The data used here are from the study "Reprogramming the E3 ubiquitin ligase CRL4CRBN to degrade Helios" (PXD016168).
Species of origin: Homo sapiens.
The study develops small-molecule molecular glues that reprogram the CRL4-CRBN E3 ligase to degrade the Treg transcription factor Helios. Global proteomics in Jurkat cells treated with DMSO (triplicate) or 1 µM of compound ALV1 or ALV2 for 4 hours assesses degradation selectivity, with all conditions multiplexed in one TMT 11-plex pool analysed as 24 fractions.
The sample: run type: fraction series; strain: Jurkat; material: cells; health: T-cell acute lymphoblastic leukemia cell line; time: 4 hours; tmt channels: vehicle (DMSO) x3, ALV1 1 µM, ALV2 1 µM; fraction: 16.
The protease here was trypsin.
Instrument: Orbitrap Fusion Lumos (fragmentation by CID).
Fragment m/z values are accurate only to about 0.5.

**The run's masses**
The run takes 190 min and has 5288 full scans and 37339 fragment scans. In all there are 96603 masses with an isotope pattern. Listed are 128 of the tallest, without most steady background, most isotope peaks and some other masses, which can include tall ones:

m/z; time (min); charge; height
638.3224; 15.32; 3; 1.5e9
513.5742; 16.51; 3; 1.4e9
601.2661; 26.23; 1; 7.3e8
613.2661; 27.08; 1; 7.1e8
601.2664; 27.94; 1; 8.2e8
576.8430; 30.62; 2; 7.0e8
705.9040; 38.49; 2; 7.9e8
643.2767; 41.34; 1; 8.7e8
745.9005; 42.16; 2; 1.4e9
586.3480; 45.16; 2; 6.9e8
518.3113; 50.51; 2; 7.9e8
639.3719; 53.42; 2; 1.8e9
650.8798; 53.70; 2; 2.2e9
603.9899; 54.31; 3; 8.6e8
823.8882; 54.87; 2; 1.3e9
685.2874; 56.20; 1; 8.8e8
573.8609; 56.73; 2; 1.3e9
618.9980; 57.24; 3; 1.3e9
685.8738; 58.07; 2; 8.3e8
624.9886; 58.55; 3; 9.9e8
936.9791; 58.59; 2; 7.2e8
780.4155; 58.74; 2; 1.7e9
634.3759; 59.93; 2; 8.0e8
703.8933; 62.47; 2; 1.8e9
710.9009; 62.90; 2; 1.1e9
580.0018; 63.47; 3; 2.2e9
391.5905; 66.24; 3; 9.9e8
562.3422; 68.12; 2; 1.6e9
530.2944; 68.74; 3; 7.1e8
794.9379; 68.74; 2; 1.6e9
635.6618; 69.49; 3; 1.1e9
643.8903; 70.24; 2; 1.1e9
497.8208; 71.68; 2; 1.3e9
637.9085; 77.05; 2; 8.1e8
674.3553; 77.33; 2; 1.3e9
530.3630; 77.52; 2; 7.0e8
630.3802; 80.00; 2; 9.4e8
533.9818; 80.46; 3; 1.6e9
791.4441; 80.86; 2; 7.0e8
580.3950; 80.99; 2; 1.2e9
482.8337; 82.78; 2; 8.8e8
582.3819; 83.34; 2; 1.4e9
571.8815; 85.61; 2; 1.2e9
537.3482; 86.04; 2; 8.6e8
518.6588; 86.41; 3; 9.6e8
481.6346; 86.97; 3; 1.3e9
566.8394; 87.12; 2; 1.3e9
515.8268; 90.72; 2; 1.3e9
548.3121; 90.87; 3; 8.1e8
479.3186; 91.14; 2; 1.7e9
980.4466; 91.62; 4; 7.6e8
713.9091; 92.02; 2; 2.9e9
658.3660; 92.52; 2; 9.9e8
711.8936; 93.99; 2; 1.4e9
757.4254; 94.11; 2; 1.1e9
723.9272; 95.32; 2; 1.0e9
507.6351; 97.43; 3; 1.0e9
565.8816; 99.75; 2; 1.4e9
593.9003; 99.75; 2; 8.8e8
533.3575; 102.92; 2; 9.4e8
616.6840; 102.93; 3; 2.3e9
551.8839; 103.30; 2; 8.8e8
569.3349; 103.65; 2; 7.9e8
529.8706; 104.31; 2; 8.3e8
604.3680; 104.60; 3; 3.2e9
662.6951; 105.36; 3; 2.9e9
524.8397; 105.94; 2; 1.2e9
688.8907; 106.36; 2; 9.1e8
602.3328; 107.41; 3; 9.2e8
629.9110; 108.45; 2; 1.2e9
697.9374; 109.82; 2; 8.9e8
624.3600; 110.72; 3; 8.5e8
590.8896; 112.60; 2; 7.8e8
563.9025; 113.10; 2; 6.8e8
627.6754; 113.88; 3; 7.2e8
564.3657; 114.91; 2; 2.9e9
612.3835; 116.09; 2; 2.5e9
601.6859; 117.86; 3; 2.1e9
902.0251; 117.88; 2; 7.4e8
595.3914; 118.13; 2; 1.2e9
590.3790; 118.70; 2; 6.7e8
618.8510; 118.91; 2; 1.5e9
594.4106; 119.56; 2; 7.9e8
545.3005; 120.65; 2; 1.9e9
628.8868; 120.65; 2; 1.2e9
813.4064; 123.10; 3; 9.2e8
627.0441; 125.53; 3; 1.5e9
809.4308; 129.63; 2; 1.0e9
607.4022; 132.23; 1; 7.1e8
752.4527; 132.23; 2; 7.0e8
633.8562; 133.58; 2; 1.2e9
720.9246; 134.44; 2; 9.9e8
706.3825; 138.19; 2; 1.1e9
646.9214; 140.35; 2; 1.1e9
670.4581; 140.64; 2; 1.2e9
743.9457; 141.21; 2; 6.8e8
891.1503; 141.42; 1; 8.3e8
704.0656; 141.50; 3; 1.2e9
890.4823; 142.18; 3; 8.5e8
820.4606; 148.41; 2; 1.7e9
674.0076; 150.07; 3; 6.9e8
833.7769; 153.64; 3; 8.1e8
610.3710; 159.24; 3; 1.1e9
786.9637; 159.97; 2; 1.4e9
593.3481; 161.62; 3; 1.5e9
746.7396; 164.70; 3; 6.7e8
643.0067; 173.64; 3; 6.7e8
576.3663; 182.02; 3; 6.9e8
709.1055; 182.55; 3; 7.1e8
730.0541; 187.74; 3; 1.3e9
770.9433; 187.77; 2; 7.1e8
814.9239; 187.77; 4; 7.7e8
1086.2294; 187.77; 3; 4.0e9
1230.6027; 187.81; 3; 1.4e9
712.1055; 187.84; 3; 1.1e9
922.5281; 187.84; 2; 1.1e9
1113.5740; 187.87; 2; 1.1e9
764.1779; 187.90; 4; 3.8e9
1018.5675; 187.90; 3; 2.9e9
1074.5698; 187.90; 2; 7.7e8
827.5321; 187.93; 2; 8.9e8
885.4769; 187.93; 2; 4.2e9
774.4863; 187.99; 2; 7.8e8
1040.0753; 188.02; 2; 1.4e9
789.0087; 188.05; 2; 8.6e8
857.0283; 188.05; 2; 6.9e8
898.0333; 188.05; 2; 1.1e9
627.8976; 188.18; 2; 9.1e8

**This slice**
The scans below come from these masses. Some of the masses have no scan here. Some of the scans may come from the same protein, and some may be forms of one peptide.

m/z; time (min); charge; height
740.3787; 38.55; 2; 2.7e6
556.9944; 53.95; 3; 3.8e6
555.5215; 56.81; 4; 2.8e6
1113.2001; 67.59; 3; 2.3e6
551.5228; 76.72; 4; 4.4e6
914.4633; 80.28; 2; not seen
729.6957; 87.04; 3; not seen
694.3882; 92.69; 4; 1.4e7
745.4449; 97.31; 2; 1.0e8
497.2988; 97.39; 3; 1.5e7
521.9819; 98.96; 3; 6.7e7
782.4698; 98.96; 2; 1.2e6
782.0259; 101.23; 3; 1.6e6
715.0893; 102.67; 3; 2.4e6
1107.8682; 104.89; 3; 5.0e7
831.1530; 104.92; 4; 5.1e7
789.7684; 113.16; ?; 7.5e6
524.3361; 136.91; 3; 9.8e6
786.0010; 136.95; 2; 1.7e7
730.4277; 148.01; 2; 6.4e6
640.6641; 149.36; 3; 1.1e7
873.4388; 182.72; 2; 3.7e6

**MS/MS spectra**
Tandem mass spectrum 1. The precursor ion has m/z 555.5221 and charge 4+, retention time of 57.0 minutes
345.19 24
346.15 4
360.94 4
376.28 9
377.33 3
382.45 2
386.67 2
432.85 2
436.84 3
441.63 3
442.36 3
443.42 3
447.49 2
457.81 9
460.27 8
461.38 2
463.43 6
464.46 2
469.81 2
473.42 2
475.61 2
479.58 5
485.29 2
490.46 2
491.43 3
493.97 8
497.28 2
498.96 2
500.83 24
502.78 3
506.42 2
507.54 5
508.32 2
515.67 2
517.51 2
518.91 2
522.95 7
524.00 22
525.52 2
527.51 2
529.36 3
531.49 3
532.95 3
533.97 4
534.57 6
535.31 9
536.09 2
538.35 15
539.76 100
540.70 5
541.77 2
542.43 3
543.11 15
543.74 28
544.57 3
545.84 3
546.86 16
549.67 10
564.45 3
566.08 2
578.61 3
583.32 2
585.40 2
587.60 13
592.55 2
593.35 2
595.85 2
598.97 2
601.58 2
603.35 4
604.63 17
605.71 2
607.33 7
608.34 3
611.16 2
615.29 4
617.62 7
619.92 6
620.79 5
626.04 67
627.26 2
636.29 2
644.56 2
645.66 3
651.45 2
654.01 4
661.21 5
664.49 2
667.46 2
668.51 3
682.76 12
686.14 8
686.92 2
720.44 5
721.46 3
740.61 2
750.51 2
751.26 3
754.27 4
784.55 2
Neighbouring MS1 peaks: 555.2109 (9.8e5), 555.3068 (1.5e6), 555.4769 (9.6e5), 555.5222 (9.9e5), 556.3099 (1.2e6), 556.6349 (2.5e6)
Peptide: [TMT6plex]-DM[Oxidation]RDEVLEHELM[Oxidation]VADR
P(correct): 80%
Annotated peaks: 460.27 (y4+) | 607.33 (y5+) | 626.04 (y15+++) | 345.19 (b1+) | 686.14 (b9++) | 457.81 (b9+++) | 500.83 (b10+++) | 587.60 (b12+++) | 461.38 (y4+ isotope) | 608.34 (y5+ isotope)

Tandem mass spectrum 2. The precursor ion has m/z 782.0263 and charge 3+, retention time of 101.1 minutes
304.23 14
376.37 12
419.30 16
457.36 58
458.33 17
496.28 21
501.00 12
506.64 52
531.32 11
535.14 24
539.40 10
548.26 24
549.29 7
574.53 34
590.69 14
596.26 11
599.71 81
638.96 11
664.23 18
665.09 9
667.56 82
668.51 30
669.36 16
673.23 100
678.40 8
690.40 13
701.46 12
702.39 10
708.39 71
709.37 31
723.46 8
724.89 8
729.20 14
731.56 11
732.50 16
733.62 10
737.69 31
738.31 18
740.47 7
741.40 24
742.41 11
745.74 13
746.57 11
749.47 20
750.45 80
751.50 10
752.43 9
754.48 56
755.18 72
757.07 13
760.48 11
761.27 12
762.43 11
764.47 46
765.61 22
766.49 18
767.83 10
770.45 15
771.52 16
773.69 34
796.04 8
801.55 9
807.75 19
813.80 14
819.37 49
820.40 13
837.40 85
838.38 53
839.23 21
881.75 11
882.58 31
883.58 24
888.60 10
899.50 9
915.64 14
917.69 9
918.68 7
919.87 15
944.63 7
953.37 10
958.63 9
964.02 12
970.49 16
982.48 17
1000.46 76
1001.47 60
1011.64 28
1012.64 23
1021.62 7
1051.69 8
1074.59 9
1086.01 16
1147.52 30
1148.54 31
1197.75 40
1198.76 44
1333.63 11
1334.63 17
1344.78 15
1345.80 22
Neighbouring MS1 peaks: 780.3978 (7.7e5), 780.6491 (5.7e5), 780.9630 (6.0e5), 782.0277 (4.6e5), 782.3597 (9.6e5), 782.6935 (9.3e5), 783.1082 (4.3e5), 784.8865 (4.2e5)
Peptide: [TMT6plex]-NLPLSQEGEFYEC[Carbamidomethyl]EDER
P(correct): 99%
Annotated peaks: 304.23 (y2+) | 419.30 (y3+) | 548.26 (y4+) | 708.39 (y5+) | 837.40 (y6+) | 1000.46 (y7+) | 1147.52 (y8+) | 574.53 (y8++) | 638.96 (y9++) | 1333.63 (y10+) | 796.04 (y12++) | 944.63 (y15++) | 457.36 (b2+) | 882.58 (b6+) | 1011.64 (b7+) | 535.14 (b8++) | 1197.75 (b9+) | 599.71 (b9++) | 1344.78 (b10+) | 673.23 (b10++) | 531.32 (y4-NH3+) | 982.48 (y7-H2O+) | 667.56 (b4+ or y10++) | 754.48 (b11++ or b5+) | 819.37 (b12++ or y6-H2O+) | 458.33 (b2+ isotope) | 549.29 (y4+ isotope) | 709.37 (y5+ isotope) | 838.38 (y6+ isotope) | 1001.47 (y7+ isotope) | 1012.64 (b7+ isotope)

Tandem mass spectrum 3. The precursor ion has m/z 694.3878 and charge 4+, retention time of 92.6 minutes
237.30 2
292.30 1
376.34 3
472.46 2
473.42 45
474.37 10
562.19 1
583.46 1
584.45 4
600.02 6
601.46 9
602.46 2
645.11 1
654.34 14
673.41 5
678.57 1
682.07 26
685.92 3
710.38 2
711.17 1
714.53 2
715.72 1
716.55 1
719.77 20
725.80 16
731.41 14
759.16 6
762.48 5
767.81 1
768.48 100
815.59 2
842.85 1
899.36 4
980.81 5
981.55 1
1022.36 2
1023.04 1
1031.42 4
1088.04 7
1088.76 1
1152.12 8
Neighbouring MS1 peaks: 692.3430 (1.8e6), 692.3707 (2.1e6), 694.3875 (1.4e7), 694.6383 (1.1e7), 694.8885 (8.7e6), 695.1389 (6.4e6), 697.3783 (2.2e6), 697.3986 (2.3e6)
Peptide: no peptide assigned

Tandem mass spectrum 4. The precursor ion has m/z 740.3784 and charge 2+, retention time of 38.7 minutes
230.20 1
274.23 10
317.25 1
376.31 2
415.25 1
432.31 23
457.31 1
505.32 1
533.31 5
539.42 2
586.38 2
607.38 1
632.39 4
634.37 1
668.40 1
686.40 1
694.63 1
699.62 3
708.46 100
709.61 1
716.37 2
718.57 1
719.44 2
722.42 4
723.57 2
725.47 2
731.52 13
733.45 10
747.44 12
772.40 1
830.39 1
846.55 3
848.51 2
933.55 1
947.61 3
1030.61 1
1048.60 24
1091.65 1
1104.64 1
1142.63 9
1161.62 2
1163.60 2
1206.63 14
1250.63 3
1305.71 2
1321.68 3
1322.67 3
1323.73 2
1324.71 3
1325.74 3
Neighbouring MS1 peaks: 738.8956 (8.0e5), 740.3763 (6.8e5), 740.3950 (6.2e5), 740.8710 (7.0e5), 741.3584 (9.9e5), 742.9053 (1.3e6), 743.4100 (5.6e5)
Peptide: [TMT6plex]-SSEVDVSDLGSR
P(correct): 99%
Annotated peaks: 432.31 (y4+) | 733.45 (y7+) | 848.51 (y8+) | 947.61 (y9+) | 1163.60 (y11+) | 317.25 (b1+) | 533.31 (b3+) | 632.39 (b4+) | 747.44 (b5+) | 846.55 (b6+) | 933.55 (b7+) | 1048.60 (b8+) | 1161.62 (b9+) | 1305.71 (b11+) | 376.31 (a2+) | 505.32 (a3+) | 719.44 (a5+) | 731.52 (parent-H2O++)

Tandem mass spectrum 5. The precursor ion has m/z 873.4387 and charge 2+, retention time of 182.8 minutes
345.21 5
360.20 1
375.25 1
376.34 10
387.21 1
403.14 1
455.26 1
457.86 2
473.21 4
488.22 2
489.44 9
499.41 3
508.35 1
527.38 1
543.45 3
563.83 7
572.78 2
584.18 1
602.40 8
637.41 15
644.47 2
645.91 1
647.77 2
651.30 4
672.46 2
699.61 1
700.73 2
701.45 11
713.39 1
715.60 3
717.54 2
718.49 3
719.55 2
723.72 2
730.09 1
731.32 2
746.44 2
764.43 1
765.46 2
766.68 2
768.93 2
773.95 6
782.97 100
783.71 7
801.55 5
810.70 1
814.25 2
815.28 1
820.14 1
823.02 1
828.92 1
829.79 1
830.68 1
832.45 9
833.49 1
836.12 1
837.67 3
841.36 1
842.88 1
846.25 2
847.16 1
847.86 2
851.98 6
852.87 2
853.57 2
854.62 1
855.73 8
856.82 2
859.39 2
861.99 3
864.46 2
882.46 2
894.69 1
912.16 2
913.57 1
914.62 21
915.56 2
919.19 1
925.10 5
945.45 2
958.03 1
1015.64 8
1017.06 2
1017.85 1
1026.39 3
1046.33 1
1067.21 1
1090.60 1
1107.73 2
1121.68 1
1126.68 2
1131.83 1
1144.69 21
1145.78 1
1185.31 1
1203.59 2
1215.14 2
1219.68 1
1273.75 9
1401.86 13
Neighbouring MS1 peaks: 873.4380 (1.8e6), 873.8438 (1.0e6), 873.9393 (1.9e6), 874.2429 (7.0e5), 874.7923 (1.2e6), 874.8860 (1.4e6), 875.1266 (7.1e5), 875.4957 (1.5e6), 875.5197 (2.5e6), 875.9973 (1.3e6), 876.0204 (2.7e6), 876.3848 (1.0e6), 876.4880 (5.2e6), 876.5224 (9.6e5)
Peptide: [TMT6plex]-TLVEEITEEQYY
P(correct): 99%
Annotated peaks: 345.21 (y2+) | 473.21 (y3+) | 602.40 (y4+) | 731.32 (y5+) | 832.45 (y6+) | 1203.59 (y9+) | 543.45 (b3+) | 672.46 (b4+) | 801.55 (b5+) | 914.62 (b6+) | 1015.64 (b7+) | 1144.69 (b8+) | 1273.75 (b9+) | 1401.86 (b10+) | 864.46 (parent-H2O++) | 833.49 (y6+ isotope) | 915.56 (b6+ isotope) | 1145.78 (b8+ isotope)

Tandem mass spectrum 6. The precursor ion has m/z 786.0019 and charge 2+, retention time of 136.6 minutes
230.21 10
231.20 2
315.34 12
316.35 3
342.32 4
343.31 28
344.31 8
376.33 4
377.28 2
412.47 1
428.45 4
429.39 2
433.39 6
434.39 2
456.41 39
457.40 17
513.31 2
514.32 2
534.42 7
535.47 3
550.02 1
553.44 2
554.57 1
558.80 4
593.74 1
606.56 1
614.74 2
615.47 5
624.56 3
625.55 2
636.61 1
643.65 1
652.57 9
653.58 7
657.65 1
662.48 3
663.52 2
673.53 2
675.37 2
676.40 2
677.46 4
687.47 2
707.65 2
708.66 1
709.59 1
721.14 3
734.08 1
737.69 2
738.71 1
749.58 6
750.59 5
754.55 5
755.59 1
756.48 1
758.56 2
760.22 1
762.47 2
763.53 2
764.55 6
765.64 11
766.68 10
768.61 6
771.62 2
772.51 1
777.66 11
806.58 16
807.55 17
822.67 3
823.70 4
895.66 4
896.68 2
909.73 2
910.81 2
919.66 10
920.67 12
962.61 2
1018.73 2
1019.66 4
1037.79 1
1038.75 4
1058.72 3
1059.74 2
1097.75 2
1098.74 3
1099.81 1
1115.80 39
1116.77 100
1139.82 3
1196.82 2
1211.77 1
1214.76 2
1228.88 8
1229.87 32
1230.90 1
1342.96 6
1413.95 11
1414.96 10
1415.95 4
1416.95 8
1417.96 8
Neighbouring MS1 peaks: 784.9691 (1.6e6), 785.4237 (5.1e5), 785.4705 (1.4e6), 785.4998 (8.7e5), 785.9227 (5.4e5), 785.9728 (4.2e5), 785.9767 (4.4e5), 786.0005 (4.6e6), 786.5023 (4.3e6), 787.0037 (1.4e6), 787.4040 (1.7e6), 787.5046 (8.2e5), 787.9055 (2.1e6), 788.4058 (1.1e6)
Peptide: [TMT6plex]-ILPVLGSQTGK[TMT6plex]
P(correct): 99%
Annotated peaks: 376.33 (y1+) | 433.39 (y2+) | 534.42 (y3+) | 662.48 (y4+) | 749.58 (y5+) | 806.58 (y6+) | 919.66 (y7+) | 1115.80 (y9+) | 1228.88 (y10+) | 343.31 (b1+) | 456.41 (b2+) | 553.44 (b3+) | 652.57 (b4+) | 765.64 (b5+) | 822.67 (b6+) | 1098.74 (y9-NH3+) | 1019.66 (b8-H2O+) | 315.34 (a1+) | 428.45 (a2+) | 624.56 (a4+) | 434.39 (y2+ isotope) | 663.52 (y4+ isotope) | 1099.81 (y9-NH3+ isotope)

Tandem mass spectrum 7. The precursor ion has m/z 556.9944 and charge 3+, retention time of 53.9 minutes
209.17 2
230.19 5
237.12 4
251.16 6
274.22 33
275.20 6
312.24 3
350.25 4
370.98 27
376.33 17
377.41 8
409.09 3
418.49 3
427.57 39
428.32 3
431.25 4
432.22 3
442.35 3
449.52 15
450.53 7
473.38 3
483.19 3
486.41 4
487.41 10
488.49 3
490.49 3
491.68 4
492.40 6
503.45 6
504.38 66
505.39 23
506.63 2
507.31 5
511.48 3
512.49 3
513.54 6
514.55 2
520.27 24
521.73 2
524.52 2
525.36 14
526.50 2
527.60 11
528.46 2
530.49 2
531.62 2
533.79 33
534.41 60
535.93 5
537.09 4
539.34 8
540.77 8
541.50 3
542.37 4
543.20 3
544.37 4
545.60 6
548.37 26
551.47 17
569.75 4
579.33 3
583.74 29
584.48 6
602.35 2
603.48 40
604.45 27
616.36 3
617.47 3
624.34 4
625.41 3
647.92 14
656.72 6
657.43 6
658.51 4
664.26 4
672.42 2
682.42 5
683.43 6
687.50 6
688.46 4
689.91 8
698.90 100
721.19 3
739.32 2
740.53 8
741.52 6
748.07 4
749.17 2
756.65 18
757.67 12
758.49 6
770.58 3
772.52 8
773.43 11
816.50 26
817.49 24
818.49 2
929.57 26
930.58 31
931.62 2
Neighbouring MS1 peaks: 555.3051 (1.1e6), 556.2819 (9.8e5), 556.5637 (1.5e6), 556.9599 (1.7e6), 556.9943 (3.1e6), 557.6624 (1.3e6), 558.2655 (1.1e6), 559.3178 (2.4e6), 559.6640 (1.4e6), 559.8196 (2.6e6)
Peptide: [TMT6plex]-LSQEELHVQK[TMT6plex]
P(correct): 99%
Annotated peaks: 376.33 (y1+) | 504.38 (y2+) | 603.48 (y3+) | 740.53 (y4+) | 370.98 (y4++) | 427.57 (y5++) | 687.50 (b4+) | 816.50 (b5+) | 929.57 (b6+) | 533.79 (b7++) | 583.74 (b8++) | 487.41 (y2-NH3+) | 488.49 (y2-NH3+ isotope) | 505.39 (y2+ isotope)

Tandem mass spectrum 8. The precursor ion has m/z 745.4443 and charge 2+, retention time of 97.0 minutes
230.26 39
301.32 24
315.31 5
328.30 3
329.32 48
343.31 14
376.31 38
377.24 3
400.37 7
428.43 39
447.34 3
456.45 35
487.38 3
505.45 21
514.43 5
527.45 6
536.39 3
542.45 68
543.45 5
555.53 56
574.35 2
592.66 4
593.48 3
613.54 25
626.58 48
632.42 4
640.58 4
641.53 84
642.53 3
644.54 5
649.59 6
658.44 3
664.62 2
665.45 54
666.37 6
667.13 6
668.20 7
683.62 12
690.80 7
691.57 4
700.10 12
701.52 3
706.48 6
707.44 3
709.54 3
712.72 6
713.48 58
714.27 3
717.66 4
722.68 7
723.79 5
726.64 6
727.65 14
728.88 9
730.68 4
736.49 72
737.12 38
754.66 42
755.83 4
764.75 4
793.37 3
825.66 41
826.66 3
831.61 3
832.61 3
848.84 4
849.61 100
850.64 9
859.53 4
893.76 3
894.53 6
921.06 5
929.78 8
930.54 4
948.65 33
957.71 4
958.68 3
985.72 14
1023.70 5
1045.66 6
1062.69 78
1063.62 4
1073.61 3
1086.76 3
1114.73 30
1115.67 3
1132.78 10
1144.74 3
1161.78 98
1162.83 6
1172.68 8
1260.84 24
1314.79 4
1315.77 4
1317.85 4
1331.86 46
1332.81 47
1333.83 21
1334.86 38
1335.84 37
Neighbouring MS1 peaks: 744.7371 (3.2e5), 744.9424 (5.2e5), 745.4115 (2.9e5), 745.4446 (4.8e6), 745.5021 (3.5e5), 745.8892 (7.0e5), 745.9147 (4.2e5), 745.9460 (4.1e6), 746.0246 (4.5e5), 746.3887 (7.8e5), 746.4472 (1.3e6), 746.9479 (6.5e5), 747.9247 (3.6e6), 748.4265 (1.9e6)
Peptide: [TMT6plex]-VVNVLAC[Carbamidomethyl]EK[TMT6plex]
P(correct): 99%
Annotated peaks: 376.31 (y1+) | 505.45 (y2+) | 665.45 (y3+) | 849.61 (y5+) | 948.65 (y6+) | 1062.69 (y7+) | 1161.78 (y8+) | 329.32 (b1+) | 428.43 (b2+) | 542.45 (b3+) | 641.53 (b4+) | 754.66 (b5+) | 825.66 (b6+) | 985.72 (b7+) | 1114.73 (b8+) | 487.38 (y2-H2O+) | 831.61 (y5-H2O+) | 1045.66 (y7-NH3+) | 1144.74 (y8-NH3+) | 301.32 (a1+) | 400.37 (a2+) | 514.43 (a3+) | 613.54 (a4+) | 726.64 (a5+) | 957.71 (a7+) | 1086.76 (a8+) | 377.24 (y1+ isotope) | 543.45 (b3+ isotope) | 642.53 (b4+ isotope) | 666.37 (y3+ isotope) | 755.83 (b5+ isotope) | 826.66 (b6+ isotope) | 850.64 (y5+ isotope) | 1063.62 (y7+ isotope) | 1115.67 (b8+ isotope) | 1162.83 (y8+ isotope)

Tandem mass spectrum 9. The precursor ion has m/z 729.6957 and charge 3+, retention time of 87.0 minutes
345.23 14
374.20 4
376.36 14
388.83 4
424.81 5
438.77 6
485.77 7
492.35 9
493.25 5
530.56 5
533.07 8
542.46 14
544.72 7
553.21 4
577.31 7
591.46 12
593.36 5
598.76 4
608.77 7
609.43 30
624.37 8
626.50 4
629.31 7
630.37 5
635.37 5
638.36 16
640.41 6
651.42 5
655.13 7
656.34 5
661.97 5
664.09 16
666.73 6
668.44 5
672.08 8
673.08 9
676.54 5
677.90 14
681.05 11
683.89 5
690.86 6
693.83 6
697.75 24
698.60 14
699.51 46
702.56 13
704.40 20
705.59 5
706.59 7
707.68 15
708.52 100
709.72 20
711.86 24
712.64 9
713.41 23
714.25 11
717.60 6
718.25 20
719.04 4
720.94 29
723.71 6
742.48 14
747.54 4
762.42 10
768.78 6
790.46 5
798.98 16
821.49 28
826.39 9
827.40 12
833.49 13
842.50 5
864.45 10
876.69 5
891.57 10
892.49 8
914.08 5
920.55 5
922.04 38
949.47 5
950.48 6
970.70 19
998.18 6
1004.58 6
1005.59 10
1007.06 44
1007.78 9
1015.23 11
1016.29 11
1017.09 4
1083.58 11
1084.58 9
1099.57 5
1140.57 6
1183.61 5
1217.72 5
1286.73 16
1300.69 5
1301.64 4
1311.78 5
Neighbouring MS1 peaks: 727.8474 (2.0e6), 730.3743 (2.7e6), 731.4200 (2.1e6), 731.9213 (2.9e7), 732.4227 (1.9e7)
Peptide: [TMT6plex]-DMRDEVLEHELMVADR
P(correct): 99%
Annotated peaks: 591.46 (y5+) | 704.40 (y6+) | 833.49 (y7+) | 970.70 (y8+) | 485.77 (y8++) | 1099.57 (y9+) | 1311.78 (y11+) | 720.94 (y12++) | 922.04 (y15++) | 345.23 (b1+) | 747.54 (b4+) | 1217.72 (b8+) | 609.43 (b8++) | 677.90 (b9++) | 742.48 (b10++) | 798.98 (b11++) | 533.07 (b11+++) | 864.45 (b12++) | 949.47 (b14++) | 1007.06 (b15++) | 705.59 (y6+ isotope)

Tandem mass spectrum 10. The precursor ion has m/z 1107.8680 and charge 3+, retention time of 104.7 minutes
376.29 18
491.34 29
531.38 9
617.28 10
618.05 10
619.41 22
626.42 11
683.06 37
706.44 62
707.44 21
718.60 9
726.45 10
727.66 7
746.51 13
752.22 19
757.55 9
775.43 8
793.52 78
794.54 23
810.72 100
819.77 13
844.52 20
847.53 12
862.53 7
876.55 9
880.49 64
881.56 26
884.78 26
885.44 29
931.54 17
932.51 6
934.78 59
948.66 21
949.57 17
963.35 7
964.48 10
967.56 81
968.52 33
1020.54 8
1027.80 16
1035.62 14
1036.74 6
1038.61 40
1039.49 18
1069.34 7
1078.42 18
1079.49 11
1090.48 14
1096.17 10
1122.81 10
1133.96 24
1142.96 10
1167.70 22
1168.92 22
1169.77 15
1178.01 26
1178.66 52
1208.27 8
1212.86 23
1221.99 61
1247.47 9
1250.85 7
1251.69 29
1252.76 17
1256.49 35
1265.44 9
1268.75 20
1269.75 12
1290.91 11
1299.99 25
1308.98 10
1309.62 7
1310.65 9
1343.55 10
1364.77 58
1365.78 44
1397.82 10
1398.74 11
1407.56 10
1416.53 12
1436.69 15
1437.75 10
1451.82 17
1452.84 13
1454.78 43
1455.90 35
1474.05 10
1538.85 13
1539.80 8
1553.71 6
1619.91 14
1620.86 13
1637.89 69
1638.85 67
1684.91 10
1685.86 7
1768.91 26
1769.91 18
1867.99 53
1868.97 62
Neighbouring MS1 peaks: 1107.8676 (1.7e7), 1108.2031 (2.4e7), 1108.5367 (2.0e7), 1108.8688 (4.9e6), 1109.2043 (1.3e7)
Peptide: [TMT6plex]-ETASQTTSSEISSVMVGETEASSSSQDK[TMT6plex]
P(correct): 99%
Annotated peaks: 376.29 (y1+) | 491.34 (y2+) | 619.41 (y3+) | 706.44 (y4+) | 793.52 (y5+) | 880.49 (y6+) | 967.56 (y7+) | 1038.61 (y8+) | 1167.70 (y9+) | 1268.75 (y10+) | 1397.82 (y11+) | 1454.78 (y12+) | 1553.71 (y13+) | 1684.91 (y14+) | 531.38 (b3+) | 746.51 (b5+) | 847.53 (b6+) | 948.66 (b7+) | 1035.62 (b8+) | 1251.69 (b10+) | 1364.77 (b11+) | 683.06 (b11++) | 1451.82 (b12+) | 1538.85 (b13+) | 1637.89 (b14+) | 819.77 (b14++) | 1768.91 (b15+) | 1867.99 (b16+) | 934.78 (b16++) | 963.35 (b17++) | 1027.80 (b18++) | 1078.42 (b19++) | 1142.96 (b20++) | 1221.99 (b22++) | 1265.44 (b23++) | 1308.98 (b24++) | 1416.53 (b26++) | 775.43 (y5-H2O+) | 862.53 (y6-H2O+) | 931.54 (b7-NH3+) | 1619.91 (b14-H2O+) | 810.72 (b14-H2O++) | 1069.34 (b19-H2O++) | 1212.86 (b22-H2O++) | 1474.05 (b27++ or y27-NH3++) | 707.44 (y4+ isotope) | 794.54 (y5+ isotope) | 881.56 (y6+ isotope) | 932.51 (b7-NH3+ isotope) | 968.52 (y7+ isotope) | 1036.74 (b8+ isotope) | 1039.49 (y8+ isotope) | 1252.76 (b10+ isotope) | 1269.75 (y10+ isotope) | 1365.78 (b11+ isotope) | 1398.74 (y11+ isotope) | 1452.84 (b12+ isotope) | 1455.90 (y12+ isotope) | 1539.80 (b13+ isotope) | 1620.86 (b14-H2O+ isotope) | 1638.85 (b14+ isotope) | 1685.86 (y14+ isotope) | 1769.91 (b15+ isotope) | 1868.97 (b16+ isotope)

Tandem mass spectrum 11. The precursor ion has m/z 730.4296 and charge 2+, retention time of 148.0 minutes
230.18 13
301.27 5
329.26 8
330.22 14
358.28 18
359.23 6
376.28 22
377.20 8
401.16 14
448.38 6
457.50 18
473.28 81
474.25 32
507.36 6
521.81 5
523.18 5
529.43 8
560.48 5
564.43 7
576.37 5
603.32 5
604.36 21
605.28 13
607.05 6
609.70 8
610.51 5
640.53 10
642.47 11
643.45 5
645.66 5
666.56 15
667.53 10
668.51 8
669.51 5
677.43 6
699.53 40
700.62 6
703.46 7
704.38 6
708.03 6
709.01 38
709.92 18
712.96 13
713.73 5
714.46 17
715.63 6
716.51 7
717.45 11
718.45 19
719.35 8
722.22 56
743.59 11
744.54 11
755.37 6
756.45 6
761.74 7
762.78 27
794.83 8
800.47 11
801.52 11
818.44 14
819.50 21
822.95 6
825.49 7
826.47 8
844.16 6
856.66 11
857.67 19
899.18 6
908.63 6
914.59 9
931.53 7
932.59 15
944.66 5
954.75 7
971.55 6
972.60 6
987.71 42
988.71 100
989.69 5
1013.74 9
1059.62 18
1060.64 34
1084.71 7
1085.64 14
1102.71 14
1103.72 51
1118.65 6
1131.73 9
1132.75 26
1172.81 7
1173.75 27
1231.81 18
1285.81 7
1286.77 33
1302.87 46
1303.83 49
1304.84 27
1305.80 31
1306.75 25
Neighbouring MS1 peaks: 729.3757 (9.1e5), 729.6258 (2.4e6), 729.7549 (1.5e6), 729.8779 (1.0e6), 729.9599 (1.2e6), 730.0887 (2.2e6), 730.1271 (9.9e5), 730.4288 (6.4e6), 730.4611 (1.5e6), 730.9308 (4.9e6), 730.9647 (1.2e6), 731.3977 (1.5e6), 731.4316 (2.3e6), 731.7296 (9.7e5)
Peptide: [TMT6plex]-QDMLTLQIIR
P(correct): 99%
Annotated peaks: 401.16 (y3+) | 529.43 (y4+) | 642.47 (y5+) | 743.59 (y6+) | 856.66 (y7+) | 987.71 (y8+) | 1102.71 (y9+) | 358.28 (b1+) | 473.28 (b2+) | 604.36 (b3+) | 717.45 (b4+) | 818.44 (b5+) | 931.53 (b6+) | 1059.62 (b7+) | 1172.81 (b8+) | 1285.81 (b9+) | 1084.71 (y9-H2O+) | 1085.64 (y9-NH3+) | 699.53 (b4-H2O+) | 800.47 (b5-H2O+) | 914.59 (b6-NH3+) | 330.22 (a1+) | 576.37 (a3+) | 359.23 (b1+ isotope) | 474.25 (b2+ isotope) | 643.45 (y5+ isotope) | 700.62 (b4-H2O+ isotope)

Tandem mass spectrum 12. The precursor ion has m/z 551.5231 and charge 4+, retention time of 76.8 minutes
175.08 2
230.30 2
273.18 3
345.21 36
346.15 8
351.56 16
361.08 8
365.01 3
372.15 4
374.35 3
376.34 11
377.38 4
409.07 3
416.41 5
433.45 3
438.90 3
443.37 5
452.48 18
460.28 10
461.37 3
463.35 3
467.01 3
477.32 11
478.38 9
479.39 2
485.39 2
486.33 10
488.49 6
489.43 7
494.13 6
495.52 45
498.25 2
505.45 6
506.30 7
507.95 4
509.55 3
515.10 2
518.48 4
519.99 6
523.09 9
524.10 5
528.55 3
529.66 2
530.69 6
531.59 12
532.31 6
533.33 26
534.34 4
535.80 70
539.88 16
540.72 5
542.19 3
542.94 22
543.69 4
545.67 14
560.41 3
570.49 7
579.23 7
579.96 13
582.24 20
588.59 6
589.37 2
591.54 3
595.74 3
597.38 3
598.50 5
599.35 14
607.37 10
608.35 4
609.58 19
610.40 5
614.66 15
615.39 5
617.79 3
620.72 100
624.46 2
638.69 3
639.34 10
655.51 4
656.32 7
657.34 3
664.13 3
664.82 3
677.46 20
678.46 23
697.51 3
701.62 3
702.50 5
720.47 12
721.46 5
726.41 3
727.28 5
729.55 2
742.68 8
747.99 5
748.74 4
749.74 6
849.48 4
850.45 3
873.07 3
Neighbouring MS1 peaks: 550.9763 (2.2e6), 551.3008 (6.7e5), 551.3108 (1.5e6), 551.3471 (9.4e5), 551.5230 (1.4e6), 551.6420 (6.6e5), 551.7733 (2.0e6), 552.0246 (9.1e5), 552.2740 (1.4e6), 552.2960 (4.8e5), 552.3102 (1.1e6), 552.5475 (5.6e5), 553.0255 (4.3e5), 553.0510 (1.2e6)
Against scan 9, the neutral mass is about 16.00 Da heavier. Recurring here: that scan's b1+, b8++, b10++ and b11+++. Moved by the same mass: that scan's y5+ to 607.37, y6+ to 720.47, y7+ to 849.48.
Peptide: [TMT6plex]-DMRDEVLEHELM[Oxidation]VADR
P(correct): 99%
Annotated peaks: 175.08 (y1+) | 361.08 (y3+) | 460.28 (y4+) | 607.37 (y5+) | 720.47 (y6+) | 849.48 (y7+) | 620.72 (y15+++) | 345.21 (b1+) | 609.58 (b8++) | 452.48 (b9+++) | 742.68 (b10++) | 495.52 (b10+++) | 533.33 (b11+++) | 582.24 (b12+++) | 461.37 (y4+ isotope) | 608.35 (y5+ isotope) | 721.46 (y6+ isotope)

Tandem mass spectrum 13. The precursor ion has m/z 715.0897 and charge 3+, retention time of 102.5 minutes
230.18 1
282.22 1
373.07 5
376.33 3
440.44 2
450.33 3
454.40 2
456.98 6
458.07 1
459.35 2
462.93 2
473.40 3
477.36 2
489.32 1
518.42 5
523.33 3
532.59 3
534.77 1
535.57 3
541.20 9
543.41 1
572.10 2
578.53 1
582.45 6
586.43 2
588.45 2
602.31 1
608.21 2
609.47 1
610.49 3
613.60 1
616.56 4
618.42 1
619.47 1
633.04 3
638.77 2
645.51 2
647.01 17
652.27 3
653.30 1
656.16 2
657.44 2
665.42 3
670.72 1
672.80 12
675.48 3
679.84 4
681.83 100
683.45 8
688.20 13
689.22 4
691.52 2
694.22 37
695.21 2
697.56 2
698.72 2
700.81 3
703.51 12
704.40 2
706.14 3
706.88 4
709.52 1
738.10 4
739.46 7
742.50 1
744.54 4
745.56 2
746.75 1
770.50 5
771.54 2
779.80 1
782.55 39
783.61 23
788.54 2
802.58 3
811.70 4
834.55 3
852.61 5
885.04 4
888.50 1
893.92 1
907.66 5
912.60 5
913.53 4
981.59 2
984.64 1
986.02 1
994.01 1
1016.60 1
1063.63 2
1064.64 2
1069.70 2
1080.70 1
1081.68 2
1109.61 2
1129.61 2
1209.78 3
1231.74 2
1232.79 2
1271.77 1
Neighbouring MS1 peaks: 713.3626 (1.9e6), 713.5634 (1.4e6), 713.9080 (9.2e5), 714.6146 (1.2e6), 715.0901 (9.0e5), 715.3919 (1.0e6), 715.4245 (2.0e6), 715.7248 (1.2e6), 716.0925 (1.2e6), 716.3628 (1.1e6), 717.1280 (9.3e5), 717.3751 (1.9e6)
Peptide: [TMT6plex]-APSTPVPPSPAPAPGLTK[TMT6plex]
P(correct): 99%
Annotated peaks: 376.33 (y1+) | 477.36 (y2+) | 744.54 (y5+) | 912.60 (y7+) | 456.98 (y7++) | 541.20 (y9++) | 633.04 (y11++) | 681.83 (y12++) | 683.45 (b5+) | 782.55 (b6+) | 1063.63 (b9+) | 616.56 (b11++) | 459.35 (y2-H2O+) | 523.33 (b9-H2O++) | 672.80 (y12-H2O++ or y12-NH3++) | 745.56 (y5+ isotope) | 783.61 (b6+ isotope)

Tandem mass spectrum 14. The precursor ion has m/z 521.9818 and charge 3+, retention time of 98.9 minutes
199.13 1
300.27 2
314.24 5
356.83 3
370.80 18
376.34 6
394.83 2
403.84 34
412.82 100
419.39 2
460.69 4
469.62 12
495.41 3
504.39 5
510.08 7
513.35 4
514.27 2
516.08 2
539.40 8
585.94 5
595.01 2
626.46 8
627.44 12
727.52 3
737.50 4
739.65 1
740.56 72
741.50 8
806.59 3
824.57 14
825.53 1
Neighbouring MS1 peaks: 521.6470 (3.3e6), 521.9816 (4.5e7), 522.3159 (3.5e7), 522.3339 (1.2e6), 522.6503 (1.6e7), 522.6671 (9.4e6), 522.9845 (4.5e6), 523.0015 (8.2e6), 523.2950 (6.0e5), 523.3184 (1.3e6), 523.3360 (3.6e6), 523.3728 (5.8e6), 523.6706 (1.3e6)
Peptide: [TMT6plex]-HFLIPTSYK[TMT6plex]
P(correct): 99%
Annotated peaks: 376.34 (y1+) | 539.40 (y2+) | 626.46 (y3+) | 727.52 (y4+) | 824.57 (y5+) | 412.82 (y5++) | 469.62 (y6++) | 627.44 (b3+) | 740.56 (b4+) | 370.80 (b4++) | 419.39 (b5++) | 513.35 (b7++) | 595.01 (b8++) | 806.59 (y5-H2O+) | 403.84 (y5-H2O++) | 504.39 (b7-H2O++) | 585.94 (b8-H2O++) | 741.50 (b4+ isotope) | 825.53 (y5+ isotope)

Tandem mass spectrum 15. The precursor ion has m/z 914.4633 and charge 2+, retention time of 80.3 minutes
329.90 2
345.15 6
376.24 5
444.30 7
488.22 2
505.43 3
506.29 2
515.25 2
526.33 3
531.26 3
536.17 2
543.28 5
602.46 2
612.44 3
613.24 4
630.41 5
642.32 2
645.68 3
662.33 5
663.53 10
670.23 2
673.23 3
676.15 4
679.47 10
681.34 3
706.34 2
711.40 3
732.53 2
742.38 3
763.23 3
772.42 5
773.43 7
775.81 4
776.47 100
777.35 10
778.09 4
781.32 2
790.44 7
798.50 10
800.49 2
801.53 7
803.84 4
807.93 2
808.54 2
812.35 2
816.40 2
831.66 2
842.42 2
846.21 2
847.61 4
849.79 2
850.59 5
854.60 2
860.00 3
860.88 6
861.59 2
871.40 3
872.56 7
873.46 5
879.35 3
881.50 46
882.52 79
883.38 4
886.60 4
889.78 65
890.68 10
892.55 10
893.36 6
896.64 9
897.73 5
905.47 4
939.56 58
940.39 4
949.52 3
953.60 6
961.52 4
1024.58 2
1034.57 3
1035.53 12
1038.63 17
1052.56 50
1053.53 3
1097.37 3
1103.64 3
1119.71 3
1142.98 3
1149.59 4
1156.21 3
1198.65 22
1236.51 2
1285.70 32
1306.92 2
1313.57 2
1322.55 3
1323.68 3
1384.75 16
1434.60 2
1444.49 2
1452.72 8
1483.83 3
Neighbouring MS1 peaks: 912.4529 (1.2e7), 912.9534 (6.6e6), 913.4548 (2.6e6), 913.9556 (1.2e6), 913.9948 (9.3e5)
Peptide: NVMVVSC[Carbamidomethyl]VYPSSEK[TMT6plex]
P(correct): 99%
Annotated peaks: 376.24 (y1+) | 505.43 (y2+) | 679.47 (y4+) | 776.47 (y5+) | 939.56 (y6+) | 1038.63 (y7+) | 1198.65 (y8+) | 1285.70 (y9+) | 1384.75 (y10+) | 1483.83 (y11+) | 345.15 (b3+) | 444.30 (b4+) | 543.28 (b5+) | 630.41 (b6+) | 790.44 (b7+) | 1052.56 (b9+) | 1149.59 (b10+) | 1323.68 (b12+) | 1452.72 (b13+) | 526.33 (b5-NH3+) | 612.44 (b6-H2O+) | 772.42 (b7-H2O+) | 773.43 (b7-NH3+) | 871.40 (b8-H2O+) | 872.56 (b8-NH3+) | 1034.57 (b9-H2O+) | 1035.53 (b9-NH3+) | 602.46 (a6+) | 1024.58 (a9+) | 777.35 (y5+ isotope) | 940.39 (y6+ isotope) | 1053.53 (b9+ isotope)

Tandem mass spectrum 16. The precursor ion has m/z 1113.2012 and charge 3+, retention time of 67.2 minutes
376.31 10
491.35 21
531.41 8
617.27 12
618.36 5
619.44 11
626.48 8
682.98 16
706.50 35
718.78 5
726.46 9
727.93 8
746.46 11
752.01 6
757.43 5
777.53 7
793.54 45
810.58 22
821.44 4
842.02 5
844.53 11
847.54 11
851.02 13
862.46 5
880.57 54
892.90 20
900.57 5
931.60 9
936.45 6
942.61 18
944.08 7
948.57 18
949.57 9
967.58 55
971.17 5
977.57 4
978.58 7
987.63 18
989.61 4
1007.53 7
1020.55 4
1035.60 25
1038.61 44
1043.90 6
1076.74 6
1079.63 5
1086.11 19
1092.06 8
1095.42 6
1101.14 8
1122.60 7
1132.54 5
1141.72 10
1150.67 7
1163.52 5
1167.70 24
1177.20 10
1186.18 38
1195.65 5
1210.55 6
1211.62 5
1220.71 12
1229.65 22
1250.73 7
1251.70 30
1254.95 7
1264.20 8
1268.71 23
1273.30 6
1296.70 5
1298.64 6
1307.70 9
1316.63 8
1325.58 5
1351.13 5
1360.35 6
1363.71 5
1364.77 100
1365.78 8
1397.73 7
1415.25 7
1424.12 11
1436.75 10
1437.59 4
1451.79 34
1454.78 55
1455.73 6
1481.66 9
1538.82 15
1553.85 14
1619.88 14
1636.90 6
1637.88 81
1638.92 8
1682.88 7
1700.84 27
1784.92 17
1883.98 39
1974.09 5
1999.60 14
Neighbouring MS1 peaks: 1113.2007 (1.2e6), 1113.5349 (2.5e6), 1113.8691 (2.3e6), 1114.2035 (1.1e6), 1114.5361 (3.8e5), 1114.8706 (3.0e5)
Compared with scan 10, the neutral mass is about 16.00 Da heavier. The peaks in common include that scan's y6+, y7+, y8+, y9+, y10+, y11+, y12+ and y13+. Moved by the same mass, divided by the ion's charge: that scan's b15+ to 1784.92, b16+ to 1883.98, b16++ to 942.61, b17++ to 971.17, b19++ to 1086.11.
Peptide: [TMT6plex]-ETASQTTSSEISSVM[Oxidation]VGETEASSSSQDK[TMT6plex]
P(correct): 99%
Annotated peaks: 376.31 (y1+) | 491.35 (y2+) | 619.44 (y3+) | 706.50 (y4+) | 793.54 (y5+) | 880.57 (y6+) | 967.58 (y7+) | 1038.61 (y8+) | 1167.70 (y9+) | 1268.71 (y10+) | 1397.73 (y11+) | 1454.78 (y12+) | 727.93 (y12++) | 1553.85 (y13+) | 777.53 (y13++) | 1700.84 (y14+) | 851.02 (y14++) | 900.57 (y15++) | 944.08 (y16++) | 1974.09 (y17+) | 987.63 (y17++) | 1195.65 (y21++) | 1296.70 (y23++) | 531.41 (b3+) | 746.46 (b5+) | 847.54 (b6+) | 948.57 (b7+) | 1122.60 (b9+) | 1251.70 (b10+) | 1364.77 (b11+) | 682.98 (b11++) | 1451.79 (b12+) | 726.46 (b12++) | 1538.82 (b13+) | 1637.88 (b14+) | 1784.92 (b15+) | 892.90 (b15++) | 1883.98 (b16+) | 942.61 (b16++) | 971.17 (b17++) | 1086.11 (b19++) | 1186.18 (b21++) | 1229.65 (b22++) | 1273.30 (b23++) | 1316.63 (b24++) | 1360.35 (b25++) | 1424.12 (b26++) | 862.46 (y6-H2O+) | 1020.55 (y8-H2O+) | 1250.73 (y10-H2O+) | 1436.75 (y12-H2O+) | 1682.88 (y14-H2O+) | 842.02 (y14-H2O++) | 978.58 (y17-H2O++) | 931.60 (b7-NH3+) | 1619.88 (b14-H2O+) | 810.58 (b14-H2O++) | 1141.72 (b20-H2O++) | 1177.20 (b21-H2O++) | 1220.71 (b22-H2O++) | 1264.20 (b23-H2O++) | 1307.70 (b24-H2O++) | 1415.25 (b26-H2O++) | 1035.60 (b8+ or b18++) | 1365.78 (b11+ isotope) | 1437.59 (y12-H2O+ isotope) | 1455.73 (y12+ isotope) | 1638.92 (b14+ isotope)

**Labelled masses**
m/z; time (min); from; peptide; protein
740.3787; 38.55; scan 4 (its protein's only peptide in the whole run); [TMT6plex]-SSEVDVSDLGSR; SIGIRR (rests on one peptide)
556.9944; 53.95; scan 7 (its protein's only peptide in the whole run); [TMT6plex]-LSQEELHVQK[TMT6plex]; TRMT2B (rests on one peptide)
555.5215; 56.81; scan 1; [TMT6plex]-DM[Oxidation]RDEVLEHELM[Oxidation]VADR (uncertain); MCRS1, if the peptide is right
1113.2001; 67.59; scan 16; [TMT6plex]-ETASQTTSSEISSVM[Oxidation]VGETEASSSSQDK[TMT6plex]; PPP4R2
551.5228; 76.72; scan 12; [TMT6plex]-DMRDEVLEHELM[Oxidation]VADR; MCRS1
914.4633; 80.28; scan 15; NVMVVSC[Carbamidomethyl]VYPSSEK[TMT6plex]; PPP4R2
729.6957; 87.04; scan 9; [TMT6plex]-DMRDEVLEHELMVADR; MCRS1
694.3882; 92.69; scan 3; unlabelled; -
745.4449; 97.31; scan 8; [TMT6plex]-VVNVLAC[Carbamidomethyl]EK[TMT6plex]; THEMIS
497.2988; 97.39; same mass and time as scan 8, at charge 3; [TMT6plex]-VVNVLAC[Carbamidomethyl]EK[TMT6plex]; THEMIS
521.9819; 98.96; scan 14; [TMT6plex]-HFLIPTSYK[TMT6plex]; THEMIS
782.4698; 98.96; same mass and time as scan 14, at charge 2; [TMT6plex]-HFLIPTSYK[TMT6plex]; THEMIS
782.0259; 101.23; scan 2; [TMT6plex]-NLPLSQEGEFYEC[Carbamidomethyl]EDER; THEMIS
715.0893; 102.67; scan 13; [TMT6plex]-APSTPVPPSPAPAPGLTK[TMT6plex]; MCRS1
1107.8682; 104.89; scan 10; [TMT6plex]-ETASQTTSSEISSVMVGETEASSSSQDK[TMT6plex]; PPP4R2
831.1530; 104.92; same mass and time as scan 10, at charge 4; [TMT6plex]-ETASQTTSSEISSVMVGETEASSSSQDK[TMT6plex]; PPP4R2
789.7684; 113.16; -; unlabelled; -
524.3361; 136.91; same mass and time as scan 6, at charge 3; [TMT6plex]-ILPVLGSQTGK[TMT6plex]; DUSP12
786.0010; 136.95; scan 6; [TMT6plex]-ILPVLGSQTGK[TMT6plex]; DUSP12
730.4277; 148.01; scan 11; [TMT6plex]-QDMLTLQIIR; PIK3CA
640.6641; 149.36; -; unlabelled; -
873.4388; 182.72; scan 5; [TMT6plex]-TLVEEITEEQYY; THEMIS

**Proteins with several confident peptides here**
- Scans 2, 5, 8 and 14: 4 peptides of Protein THEMIS (THEMIS, Q8N1K5). These scans cover residues 164-180, 331-339, 407-415 and 530-541 of its 641 residues.
- Scans 9, 12 and 13: 2 peptides of Microspherule protein 1 (MCRS1, Q96EZ8). These scans cover residues 100-117 and 295-310 of its 462 residues. Scan 1 may belong here too.
- Scans 10, 15 and 16: 2 peptides of Serine/threonine-protein phosphatase 4 regulatory subunit 2 (PPP4R2, Q9NY27). These scans cover residues 128-141 and 258-285 of its 417 residues.